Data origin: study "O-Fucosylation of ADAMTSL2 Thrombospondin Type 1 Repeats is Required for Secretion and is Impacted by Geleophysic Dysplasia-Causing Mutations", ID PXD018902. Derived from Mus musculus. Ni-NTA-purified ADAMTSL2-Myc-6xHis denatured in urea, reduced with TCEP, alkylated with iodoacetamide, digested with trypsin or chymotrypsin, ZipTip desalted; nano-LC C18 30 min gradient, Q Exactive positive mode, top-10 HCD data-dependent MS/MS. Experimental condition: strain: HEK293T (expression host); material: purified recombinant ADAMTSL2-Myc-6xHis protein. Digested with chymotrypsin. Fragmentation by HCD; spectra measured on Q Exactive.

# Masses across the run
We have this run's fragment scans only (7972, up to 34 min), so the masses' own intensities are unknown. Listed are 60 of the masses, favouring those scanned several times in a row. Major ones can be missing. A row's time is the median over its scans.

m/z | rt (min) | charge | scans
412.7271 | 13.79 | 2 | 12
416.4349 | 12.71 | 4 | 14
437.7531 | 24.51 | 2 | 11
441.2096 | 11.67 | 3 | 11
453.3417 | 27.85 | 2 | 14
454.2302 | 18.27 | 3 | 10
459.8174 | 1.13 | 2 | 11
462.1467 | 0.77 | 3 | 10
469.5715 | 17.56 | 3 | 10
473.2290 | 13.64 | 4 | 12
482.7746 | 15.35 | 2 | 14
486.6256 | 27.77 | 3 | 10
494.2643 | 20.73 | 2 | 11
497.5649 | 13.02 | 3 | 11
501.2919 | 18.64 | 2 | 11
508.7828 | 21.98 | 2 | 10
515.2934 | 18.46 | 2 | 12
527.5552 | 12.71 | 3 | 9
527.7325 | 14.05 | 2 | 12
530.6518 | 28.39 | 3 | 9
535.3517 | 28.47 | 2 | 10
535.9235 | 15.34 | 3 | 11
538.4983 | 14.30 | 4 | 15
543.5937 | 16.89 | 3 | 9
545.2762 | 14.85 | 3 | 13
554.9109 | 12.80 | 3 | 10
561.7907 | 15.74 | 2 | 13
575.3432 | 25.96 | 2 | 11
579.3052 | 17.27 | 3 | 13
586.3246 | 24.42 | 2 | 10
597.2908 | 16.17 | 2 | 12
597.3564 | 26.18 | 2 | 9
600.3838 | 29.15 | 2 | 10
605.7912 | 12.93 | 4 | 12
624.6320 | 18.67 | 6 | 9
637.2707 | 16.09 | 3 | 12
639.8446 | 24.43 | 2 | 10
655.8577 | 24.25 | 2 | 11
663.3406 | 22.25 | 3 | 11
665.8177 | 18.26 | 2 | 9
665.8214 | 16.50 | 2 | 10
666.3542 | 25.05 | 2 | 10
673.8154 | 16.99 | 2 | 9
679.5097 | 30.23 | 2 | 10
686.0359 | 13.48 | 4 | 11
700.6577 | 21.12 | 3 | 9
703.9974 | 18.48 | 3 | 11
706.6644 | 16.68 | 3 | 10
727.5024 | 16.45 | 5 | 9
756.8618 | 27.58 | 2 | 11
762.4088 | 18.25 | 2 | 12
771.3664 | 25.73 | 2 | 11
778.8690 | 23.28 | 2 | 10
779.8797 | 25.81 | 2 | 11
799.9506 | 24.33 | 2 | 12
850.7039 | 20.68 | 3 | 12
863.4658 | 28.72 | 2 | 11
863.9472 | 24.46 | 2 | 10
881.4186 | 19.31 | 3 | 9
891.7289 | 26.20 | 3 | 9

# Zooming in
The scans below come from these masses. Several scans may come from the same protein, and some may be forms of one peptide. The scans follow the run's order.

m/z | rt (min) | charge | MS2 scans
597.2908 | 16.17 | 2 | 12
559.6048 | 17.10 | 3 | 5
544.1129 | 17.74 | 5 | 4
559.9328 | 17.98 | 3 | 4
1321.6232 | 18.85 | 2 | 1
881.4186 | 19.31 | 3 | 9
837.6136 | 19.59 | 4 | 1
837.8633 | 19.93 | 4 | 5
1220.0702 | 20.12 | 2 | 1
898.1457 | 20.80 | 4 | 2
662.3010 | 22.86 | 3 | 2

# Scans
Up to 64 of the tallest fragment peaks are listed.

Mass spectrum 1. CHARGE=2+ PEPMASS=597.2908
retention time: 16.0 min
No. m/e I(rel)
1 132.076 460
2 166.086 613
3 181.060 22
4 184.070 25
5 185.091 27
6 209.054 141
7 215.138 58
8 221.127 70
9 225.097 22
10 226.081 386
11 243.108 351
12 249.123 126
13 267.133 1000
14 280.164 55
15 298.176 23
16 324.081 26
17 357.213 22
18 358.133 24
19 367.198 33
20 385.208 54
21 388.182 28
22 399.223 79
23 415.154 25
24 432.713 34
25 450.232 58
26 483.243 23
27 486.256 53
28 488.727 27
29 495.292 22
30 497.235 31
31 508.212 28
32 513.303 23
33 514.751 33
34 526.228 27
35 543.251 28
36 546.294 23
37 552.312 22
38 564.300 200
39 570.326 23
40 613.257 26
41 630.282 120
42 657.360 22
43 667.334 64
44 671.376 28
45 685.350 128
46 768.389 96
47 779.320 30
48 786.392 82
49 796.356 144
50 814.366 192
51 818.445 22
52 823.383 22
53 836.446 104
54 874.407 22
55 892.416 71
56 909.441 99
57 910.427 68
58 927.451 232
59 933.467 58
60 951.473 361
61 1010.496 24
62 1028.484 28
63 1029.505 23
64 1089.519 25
Best candidate: NQN[Deamidated]GKSPSITF
Conf.: 99%
Fragment ions:
y1	166.086
internal SP	185.091
internal IT	215.138
b2-H2O	225.097
b2-NH3	226.081
b2	243.108
y2-H2O	249.123
y2	267.133
internal PSI-H2O	280.164
internal PSI	298.176
b3	358.133
internal SPSI	385.208
internal N[Deamidated]GKS	388.182
internal PSIT	399.223
b4	415.154
b10²⁺	514.751
b5-NH3	526.228
b5	543.251
y5-H2O	546.294
y5	564.300
b6-NH3	613.257
b6	630.282
b8-H2O	796.356
b8	814.366
y8-H2O	818.445
y8	836.446
b9-H2O	909.441
b9-NH3	910.427
b9	927.451
y9-H2O	933.467
y9	951.473
b10-H2O	1010.496

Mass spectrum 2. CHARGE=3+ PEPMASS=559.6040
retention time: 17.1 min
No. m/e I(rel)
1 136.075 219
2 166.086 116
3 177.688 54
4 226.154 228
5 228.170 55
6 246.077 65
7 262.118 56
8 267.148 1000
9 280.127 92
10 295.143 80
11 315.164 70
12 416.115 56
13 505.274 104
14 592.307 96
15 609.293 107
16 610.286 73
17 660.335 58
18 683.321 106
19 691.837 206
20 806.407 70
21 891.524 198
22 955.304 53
Best candidate: FFNGNYKVDSPKNF
Conf.: 90%
Fragment ions:
immonium Y	136.075
y1	166.086
internal PK	226.154
internal KV	228.170
y2-H2O	262.118
a2	267.148
y2	280.127
b2	295.143
y4	505.274
y5	592.307
y12-NH3²⁺	683.321
y12²⁺	691.837
y7	806.407

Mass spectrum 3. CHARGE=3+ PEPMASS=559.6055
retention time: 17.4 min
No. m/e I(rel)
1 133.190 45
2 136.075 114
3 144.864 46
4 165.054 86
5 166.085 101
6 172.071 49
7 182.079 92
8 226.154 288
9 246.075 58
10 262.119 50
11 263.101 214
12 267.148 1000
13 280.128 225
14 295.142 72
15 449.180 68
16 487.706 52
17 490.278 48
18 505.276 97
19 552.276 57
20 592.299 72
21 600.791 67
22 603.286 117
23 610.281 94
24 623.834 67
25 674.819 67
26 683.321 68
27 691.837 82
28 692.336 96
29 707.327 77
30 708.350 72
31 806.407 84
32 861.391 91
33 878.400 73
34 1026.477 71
The same precursor as scan 2 and at about the same time. The peaks in common include scan 2's b2, y1, y2, y4, y5, y7 and y12²⁺.
Best candidate: FFNGNYKVDSPKNF
Conf.: 99%
Fragment ions:
immonium Y	136.075
y1	166.085
internal NG	172.071
internal PK	226.154
y2-H2O	262.119
y2-NH3	263.101
a2	267.148
y2	280.128
b2	295.142
b4-NH3	449.180
y4	505.276
y5	592.299
y12-NH3²⁺	683.321
y12²⁺	691.837
y12²⁺ 13C	692.336
y6	707.327
y7	806.407

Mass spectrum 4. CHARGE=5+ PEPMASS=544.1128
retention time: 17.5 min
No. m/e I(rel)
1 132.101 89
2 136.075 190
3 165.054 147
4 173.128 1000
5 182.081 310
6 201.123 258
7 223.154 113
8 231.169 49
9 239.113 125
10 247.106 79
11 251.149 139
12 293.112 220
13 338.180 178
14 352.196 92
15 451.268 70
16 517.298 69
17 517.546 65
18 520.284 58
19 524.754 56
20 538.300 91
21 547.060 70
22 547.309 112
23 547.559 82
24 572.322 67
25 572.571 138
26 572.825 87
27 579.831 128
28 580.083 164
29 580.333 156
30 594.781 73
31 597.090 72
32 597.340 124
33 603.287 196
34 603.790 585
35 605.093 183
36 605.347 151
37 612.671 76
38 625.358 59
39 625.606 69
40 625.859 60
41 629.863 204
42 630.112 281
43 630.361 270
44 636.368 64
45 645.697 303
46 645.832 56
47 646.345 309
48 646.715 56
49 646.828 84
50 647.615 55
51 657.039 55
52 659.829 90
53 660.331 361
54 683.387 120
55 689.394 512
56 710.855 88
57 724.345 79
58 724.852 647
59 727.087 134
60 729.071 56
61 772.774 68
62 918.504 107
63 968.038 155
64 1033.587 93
Best candidate: SLVTHIPAGARDIQIVERKKSADVL
Conf.: 90%
Fragment ions:
y1	132.101
a2	173.128
b2	201.123
y2	231.169
internal VTH	338.180
internal THI	352.196
internal LVTH	451.268
b5-H2O	520.284
b5	538.300
y18³⁺	657.039
y19³⁺	689.394
y20³⁺	727.087
y21³⁺	772.774
y19²⁺	1033.587

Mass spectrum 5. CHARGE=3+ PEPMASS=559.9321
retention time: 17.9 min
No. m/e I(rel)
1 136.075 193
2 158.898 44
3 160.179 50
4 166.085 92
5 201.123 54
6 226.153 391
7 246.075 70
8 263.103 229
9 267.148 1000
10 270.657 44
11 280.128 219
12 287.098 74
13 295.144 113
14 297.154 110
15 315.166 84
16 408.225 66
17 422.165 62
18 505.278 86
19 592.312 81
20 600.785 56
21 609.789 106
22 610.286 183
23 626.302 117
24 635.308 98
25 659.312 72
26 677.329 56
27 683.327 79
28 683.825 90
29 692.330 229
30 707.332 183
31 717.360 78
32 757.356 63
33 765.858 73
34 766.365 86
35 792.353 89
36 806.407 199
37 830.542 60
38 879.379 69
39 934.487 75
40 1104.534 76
Relative to scan 3, the neutral mass is about 0.98 Da heavier. Recurring here: scan 3's b2, y1, y2, y4, y5, y6 and y7. Moved by the same mass, divided by the ion's charge: that scan's y12²⁺ to 692.330.
Best candidate: FFNGN[Deamidated]YKVDSPKNF
Conf.: 60%
Other contenders: FFN[Deamidated]GNYKVDSPKNF (35%)
The site of the modification is ambiguous.
Fragment ions, taking the likeliest candidate:
immonium Y	136.075
y1	166.085
internal PK	226.153
y2-NH3	263.103
a2	267.148
y2	280.128
internal NGN[Deamidated]	287.098
b2	295.144
y3	408.225
y4	505.278
y5	592.312
y11-H2O²⁺	626.302
y11²⁺	635.308
y12-H2O²⁺	683.327
y12-NH3²⁺	683.825
y12²⁺	692.330
y6	707.332
y13-NH3²⁺	757.356
y13²⁺	765.858
y13²⁺ 13C	766.365
y7	806.407
y8	934.487

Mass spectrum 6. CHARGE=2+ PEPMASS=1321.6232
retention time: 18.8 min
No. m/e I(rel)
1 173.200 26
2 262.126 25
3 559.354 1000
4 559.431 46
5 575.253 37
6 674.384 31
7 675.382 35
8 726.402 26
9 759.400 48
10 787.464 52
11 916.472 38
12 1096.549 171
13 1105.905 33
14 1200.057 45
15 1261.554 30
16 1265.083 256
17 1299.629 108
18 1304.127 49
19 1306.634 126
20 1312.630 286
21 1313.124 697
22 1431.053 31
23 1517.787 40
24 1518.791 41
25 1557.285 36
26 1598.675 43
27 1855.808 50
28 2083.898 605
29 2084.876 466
Best candidate: SFSEAASQSTESTERQELDSARLL
Conf.: 90%
Fragment ions:
y5	559.354
b6-H2O	575.253
y6	674.384
y13²⁺	759.400
y7	787.464
y20²⁺	1096.549
p-H2O²⁺	1312.630
p-NH3²⁺	1313.124
y13	1517.787
y13 13C	1518.791
b15	1598.675
b17	1855.808
b19	2083.898

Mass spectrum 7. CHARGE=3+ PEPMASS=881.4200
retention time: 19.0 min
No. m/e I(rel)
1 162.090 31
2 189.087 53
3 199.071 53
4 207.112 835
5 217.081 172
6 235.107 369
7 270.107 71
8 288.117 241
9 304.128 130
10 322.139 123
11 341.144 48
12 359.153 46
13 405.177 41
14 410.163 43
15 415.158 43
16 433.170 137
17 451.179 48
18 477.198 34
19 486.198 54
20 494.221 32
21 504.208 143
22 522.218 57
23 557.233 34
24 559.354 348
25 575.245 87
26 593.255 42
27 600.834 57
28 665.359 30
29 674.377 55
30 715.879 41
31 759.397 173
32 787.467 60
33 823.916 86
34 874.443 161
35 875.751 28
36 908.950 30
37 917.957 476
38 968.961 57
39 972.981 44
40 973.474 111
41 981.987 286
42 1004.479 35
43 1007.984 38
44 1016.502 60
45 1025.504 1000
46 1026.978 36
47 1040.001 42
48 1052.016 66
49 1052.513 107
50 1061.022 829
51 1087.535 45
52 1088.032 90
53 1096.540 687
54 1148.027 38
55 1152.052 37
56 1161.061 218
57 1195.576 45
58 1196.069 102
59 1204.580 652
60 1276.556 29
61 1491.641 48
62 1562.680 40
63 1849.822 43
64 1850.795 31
The same neutral mass as scan 6, at another charge and at about the same time. Recurring here: that scan's y5, y6, y7, y13²⁺ and y20²⁺.
Best candidate: SFSEAASQSTESTERQELDSARLL
Conf.: 99%
Fragment ions:
internal ST	189.087
internal SE-H2O	199.071
a2	207.112
internal SE	217.081
b2	235.107
internal SEA-H2O	270.107
internal SEA	288.117
b3-H2O	304.128
b3	322.139
internal SEAA	359.153
b4-H2O	433.170
b4	451.179
a5	494.221
b5-H2O	504.208
b5	522.218
y5	559.354
b6-H2O	575.245
b6	593.255
y10²⁺	600.834
y11²⁺	665.359
y6	674.377
y12²⁺	715.879
y13²⁺	759.397
y7	787.467
y14²⁺	823.916
y15²⁺	874.443
p-NH3³⁺	875.751
y16-H2O²⁺	908.950
y16²⁺	917.957
y17-H2O²⁺	972.981
y17-NH3²⁺	973.474
y17²⁺	981.987
y18-H2O²⁺	1016.502
y18²⁺	1025.504
y19-H2O²⁺	1052.016
y19-NH3²⁺	1052.513
y19²⁺	1061.022
y20-H2O²⁺	1087.535
y20-NH3²⁺	1088.032
y20²⁺	1096.540
y21-H2O²⁺	1152.052
y21²⁺	1161.061
y22-H2O²⁺	1195.576
y22-NH3²⁺	1196.069
y22²⁺	1204.580

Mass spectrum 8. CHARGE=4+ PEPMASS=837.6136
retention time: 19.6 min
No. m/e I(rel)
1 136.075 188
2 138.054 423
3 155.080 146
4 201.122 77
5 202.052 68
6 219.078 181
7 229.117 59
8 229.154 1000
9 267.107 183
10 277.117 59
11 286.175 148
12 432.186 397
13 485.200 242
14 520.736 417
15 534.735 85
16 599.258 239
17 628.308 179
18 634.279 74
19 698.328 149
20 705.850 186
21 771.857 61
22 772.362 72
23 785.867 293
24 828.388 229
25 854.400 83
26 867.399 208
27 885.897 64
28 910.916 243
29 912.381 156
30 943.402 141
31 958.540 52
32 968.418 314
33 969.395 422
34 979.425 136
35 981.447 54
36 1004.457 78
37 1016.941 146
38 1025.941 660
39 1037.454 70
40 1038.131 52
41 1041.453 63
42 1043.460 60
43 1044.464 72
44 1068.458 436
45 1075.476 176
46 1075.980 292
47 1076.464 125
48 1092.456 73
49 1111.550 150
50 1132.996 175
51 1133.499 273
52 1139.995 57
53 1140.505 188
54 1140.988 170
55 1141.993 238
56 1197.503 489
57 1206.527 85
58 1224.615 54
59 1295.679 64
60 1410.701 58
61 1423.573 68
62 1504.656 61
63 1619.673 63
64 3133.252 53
Best candidate: AM[Oxidation]C[Carbamidomethyl]VRYDGVEVDDSYC[Carbamidomethyl]DALTRPEPVHEF selected as M+1
Conf.: 99%
Fragment ions:
immonium Y	136.075
b2-CH4SO	155.080
internal VE-CO	201.122
b2	219.078
internal VE	229.117
internal HE	267.107
y2-H2O	277.117
internal ALT	286.175
y3	432.186
b8²⁺	485.200
b9²⁺	534.735
b10²⁺	599.258
y5	628.308
b5	634.279
y12²⁺	705.850
y13²⁺	785.867
y7	854.400
y14²⁺	867.399
y15²⁺	910.916
b7	912.381
y16²⁺	968.418
b8	969.395
b9-CH4SO	1004.457
y17-H2O²⁺	1016.941
y17²⁺	1025.941
y26³⁺	1043.460
b9	1068.458
y18²⁺	1075.476
y18²⁺ 13C	1075.980
y9	1111.550
b10-CH4SO	1133.499
y19²⁺	1139.995
y19²⁺ 13C	1140.505
b10	1197.503
y11	1295.679
y12	1410.701

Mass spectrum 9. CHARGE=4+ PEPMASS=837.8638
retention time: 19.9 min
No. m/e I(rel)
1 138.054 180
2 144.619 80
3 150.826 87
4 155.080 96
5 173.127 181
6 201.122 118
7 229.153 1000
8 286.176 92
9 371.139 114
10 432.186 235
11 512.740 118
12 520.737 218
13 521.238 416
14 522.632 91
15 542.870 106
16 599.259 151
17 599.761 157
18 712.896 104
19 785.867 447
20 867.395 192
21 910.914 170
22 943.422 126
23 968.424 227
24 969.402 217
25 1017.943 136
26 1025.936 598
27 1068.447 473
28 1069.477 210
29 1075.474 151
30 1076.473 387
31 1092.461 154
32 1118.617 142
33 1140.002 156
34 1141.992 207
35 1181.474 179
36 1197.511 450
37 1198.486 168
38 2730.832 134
Best candidate: AM[Oxidation]C[Carbamidomethyl]VRYDGVEVDDSYC[Carbamidomethyl]DALTRPEPVHEF selected as M+2
Conf.: 90%
Fragment ions:
b2-CH4SO	155.080
internal ALT	286.176
y3	432.186
b10²⁺	599.259
b10²⁺ 13C	599.761
y13²⁺	785.867
y14²⁺	867.395
y15²⁺	910.914
y16²⁺	968.424
b8	969.402
y17²⁺	1025.936
b9	1068.447
y18²⁺	1075.474
y27³⁺	1092.461
y19²⁺	1140.002
b10	1197.511

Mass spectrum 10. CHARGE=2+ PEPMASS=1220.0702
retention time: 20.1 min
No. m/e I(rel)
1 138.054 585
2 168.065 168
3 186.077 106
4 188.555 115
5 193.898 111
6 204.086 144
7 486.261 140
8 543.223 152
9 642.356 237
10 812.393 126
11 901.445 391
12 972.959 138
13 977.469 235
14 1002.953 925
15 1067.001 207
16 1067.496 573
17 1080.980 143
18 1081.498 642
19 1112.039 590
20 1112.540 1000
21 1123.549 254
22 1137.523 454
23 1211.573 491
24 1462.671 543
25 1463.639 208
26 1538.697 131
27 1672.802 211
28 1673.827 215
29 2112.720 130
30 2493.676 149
Best candidate: TDLRGVC[Carbamidomethyl]VSGKC[Carbamidomethyl]EPIGC[Carbamidomethyl]DGVLF
Conf.: 90%
Fragment ions:
b4	486.261
internal PIGC[Carbamidomethyl]D	543.223
b6	642.356
b8	901.445
y9	977.469
b18²⁺	1002.953
b20²⁺	1080.980
y20²⁺	1112.039
y20²⁺ 13C	1112.540
b21²⁺	1137.523
p-NH3²⁺	1211.573
b13	1462.671
y14	1538.697
b15	1672.802

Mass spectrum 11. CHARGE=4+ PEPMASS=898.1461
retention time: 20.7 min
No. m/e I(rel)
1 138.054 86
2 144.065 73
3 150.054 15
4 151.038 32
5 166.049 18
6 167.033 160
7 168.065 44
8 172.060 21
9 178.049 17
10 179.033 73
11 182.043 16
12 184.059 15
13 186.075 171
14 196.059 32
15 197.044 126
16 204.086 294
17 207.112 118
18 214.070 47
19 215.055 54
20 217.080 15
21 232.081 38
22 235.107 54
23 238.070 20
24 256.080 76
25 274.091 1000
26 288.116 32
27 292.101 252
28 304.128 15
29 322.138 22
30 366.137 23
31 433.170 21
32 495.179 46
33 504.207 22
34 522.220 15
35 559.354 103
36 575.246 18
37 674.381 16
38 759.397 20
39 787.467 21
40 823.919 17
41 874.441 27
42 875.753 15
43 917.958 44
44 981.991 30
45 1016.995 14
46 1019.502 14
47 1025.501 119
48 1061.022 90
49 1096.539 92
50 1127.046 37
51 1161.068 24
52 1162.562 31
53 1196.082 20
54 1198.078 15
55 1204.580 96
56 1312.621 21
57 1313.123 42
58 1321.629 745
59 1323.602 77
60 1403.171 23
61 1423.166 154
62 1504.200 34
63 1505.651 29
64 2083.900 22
Best candidate: SFSEAASQSTESTERQELDSARLL with O-linked sugar of composition HexNAc1Hex1NeuAc2 (+947.323 Da) (unlocalised)
Conf.: 90%
Fragment ions:
HexNAc fragment oxonium	138.054
HexNAc fragment oxonium	144.065
HexNAc-2H2O oxonium	168.065
HexNAc-H2O oxonium	186.075
HexNAc oxonium	204.086
a2	207.112
internal SE	217.080
b2	235.107
NeuAc-H2O oxonium	274.091
internal SEA	288.116
NeuAc oxonium	292.101
b3-H2O	304.128
b3	322.138
HexHexNAc oxonium	366.137
b4-H2O	433.170
b5-H2O	504.207
b5	522.220
y5	559.354
b6-H2O	575.246
y6	674.381
y13²⁺	759.397
y7	787.467
y14²⁺	823.919
y15²⁺	874.441
y16²⁺	917.958
y17²⁺	981.991
y18-NH3²⁺	1016.995
y18²⁺	1025.501
y19²⁺	1061.022
y20²⁺	1096.539
y21²⁺	1161.068
y22²⁺	1204.580
Y0²⁺	1321.629
Y1²⁺	1423.166
b19	2083.900

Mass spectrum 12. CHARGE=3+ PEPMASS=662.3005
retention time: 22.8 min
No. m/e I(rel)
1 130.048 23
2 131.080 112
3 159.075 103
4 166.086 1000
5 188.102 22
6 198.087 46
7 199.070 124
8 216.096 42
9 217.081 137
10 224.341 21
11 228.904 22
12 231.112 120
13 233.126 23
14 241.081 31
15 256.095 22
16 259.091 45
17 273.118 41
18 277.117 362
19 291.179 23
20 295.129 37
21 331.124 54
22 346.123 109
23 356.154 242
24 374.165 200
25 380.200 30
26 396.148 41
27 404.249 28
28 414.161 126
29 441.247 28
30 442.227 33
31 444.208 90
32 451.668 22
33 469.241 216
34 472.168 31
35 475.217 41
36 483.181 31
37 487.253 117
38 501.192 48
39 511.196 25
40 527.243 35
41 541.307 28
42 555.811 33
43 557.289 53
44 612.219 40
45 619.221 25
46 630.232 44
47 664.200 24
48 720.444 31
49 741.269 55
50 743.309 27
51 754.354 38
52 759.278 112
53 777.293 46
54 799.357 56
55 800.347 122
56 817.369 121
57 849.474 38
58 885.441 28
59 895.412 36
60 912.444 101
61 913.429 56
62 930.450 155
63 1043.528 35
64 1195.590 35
Best candidate: SANTISDQLLGTGSESEEF
Conf.: 99%
Fragment ions:
a2	131.080
b2	159.075
y1	166.086
internal NT-CO	188.102
internal NT-H2O	198.087
internal SE-H2O	199.070
internal NT	216.096
internal SE	217.081
internal EE-H2O	241.081
b3-NH3	256.095
internal EE	259.091
b3	273.118
y2-H2O	277.117
y2	295.129
internal SDQ	331.124
internal ESE	346.123
b4-H2O	356.154
b4	374.165
internal ISDQ	444.208
b5-H2O	469.241
b5	487.253
y4	511.196
b8-H2O	799.357
b8-NH3	800.347
b8	817.369
b9-H2O	912.444
b9-NH3	913.429
b9	930.450
b10	1043.528

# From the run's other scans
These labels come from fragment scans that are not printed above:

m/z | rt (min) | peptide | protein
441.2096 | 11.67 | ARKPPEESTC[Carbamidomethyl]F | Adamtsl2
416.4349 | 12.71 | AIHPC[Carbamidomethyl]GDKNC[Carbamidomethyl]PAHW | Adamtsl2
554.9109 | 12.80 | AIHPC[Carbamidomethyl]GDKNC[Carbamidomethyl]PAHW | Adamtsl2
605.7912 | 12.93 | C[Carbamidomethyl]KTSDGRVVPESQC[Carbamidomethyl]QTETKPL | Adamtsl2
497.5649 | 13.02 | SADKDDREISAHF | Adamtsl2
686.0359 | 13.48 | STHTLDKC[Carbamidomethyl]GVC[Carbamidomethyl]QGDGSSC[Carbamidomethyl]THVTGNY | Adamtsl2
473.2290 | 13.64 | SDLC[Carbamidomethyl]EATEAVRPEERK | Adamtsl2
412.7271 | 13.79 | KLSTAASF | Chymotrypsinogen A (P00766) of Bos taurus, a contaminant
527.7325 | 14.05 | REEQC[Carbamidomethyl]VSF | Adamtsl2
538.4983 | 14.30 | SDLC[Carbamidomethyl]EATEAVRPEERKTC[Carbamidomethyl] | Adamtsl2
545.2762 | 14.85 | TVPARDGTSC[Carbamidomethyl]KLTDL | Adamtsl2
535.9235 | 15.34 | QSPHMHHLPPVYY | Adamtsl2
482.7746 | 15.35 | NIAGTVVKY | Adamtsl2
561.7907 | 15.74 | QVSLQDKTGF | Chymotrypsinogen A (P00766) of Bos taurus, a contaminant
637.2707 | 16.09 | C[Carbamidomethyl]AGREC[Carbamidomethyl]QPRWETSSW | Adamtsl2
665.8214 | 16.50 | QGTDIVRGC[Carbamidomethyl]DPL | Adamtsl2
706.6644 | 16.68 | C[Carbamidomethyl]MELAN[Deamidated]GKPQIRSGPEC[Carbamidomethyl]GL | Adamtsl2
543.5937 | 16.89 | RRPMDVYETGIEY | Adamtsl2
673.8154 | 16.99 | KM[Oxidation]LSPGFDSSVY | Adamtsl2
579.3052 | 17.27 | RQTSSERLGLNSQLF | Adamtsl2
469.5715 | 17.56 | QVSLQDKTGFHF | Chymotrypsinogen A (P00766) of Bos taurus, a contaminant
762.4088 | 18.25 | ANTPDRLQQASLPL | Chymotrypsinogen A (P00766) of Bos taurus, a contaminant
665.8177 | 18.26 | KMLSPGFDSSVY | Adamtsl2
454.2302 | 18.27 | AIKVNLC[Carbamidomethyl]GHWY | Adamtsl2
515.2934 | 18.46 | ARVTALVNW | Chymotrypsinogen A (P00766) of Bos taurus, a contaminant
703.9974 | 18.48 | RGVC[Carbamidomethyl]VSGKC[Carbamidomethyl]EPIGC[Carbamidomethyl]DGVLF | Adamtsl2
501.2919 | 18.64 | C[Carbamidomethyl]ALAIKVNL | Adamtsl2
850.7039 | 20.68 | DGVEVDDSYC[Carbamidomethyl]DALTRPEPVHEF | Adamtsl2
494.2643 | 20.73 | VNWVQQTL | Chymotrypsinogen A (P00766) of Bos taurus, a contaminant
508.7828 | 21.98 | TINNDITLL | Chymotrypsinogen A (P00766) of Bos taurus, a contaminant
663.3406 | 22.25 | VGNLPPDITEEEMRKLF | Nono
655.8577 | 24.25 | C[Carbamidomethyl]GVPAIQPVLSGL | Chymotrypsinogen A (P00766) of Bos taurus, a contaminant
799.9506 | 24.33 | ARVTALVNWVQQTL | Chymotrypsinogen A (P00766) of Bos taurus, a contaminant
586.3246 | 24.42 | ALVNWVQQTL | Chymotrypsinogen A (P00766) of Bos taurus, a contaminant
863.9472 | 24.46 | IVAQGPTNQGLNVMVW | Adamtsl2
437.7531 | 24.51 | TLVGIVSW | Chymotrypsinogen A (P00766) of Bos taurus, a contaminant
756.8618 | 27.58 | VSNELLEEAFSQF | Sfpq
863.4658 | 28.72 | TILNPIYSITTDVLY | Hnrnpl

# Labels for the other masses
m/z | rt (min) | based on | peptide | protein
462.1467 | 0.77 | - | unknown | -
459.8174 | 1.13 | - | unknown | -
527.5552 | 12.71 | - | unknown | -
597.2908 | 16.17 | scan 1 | NQN[Deamidated]GKSPSITF | Adamtsl2
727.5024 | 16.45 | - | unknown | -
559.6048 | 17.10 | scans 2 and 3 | FFNGNYKVDSPKNF | Adamtsl2
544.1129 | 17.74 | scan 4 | SLVTHIPAGARDIQIVERKKSADVL | Adamtsl2
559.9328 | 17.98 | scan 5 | FFNGN[Deamidated]YKVDSPKNF (site uncertain) | Adamtsl2
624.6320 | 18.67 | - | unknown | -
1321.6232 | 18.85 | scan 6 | SFSEAASQSTESTERQELDSARLL | Adamtsl2
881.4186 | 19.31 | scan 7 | SFSEAASQSTESTERQELDSARLL | Adamtsl2
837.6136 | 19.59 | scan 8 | AM[Oxidation]C[Carbamidomethyl]VRYDGVEVDDSYC[Carbamidomethyl]DALTRPEPVHEF selected as M+1 | Adamtsl2
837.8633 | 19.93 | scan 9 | AM[Oxidation]C[Carbamidomethyl]VRYDGVEVDDSYC[Carbamidomethyl]DALTRPEPVHEF selected as M+2 | Adamtsl2
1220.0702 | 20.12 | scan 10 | TDLRGVC[Carbamidomethyl]VSGKC[Carbamidomethyl]EPIGC[Carbamidomethyl]DGVLF | Adamtsl2
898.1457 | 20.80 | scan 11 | SFSEAASQSTESTERQELDSARLL, carrying O-linked sugar of composition HexNAc1Hex1NeuAc2 (+947.323 Da) at an undetermined site | Adamtsl2
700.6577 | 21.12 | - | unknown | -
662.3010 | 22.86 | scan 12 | SANTISDQLLGTGSESEEF | Adamtsl2
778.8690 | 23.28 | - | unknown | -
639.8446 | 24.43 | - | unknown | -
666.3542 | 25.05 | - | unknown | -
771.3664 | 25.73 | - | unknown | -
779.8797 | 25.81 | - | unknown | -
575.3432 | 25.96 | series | likely a PEG-type polymer or detergent, one of a series 44.026 Da apart in neutral mass | -
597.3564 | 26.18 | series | likely a PEG-type polymer or detergent, one of a series 44.026 Da apart in neutral mass | -
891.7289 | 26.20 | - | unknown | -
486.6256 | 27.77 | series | likely a PEG-type polymer or detergent, one of a series 44.026 Da apart in neutral mass | -
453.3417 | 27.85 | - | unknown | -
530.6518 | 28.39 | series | likely a PEG-type polymer or detergent, one of a series 44.026 Da apart in neutral mass | -
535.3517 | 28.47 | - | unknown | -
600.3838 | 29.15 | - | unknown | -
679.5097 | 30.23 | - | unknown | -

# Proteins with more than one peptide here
- Scans 1, 2, 3, 4, 5, 6, 7, 8, 9, 10, 11 and 12: 7 peptides of ADAMTS-like protein 2 (Adamtsl2, Q7TSK7). These scans cover residues 174-195, 230-254, 264-277, 316-326, 345-368, 461-479 and 595-622 of its 957 residues.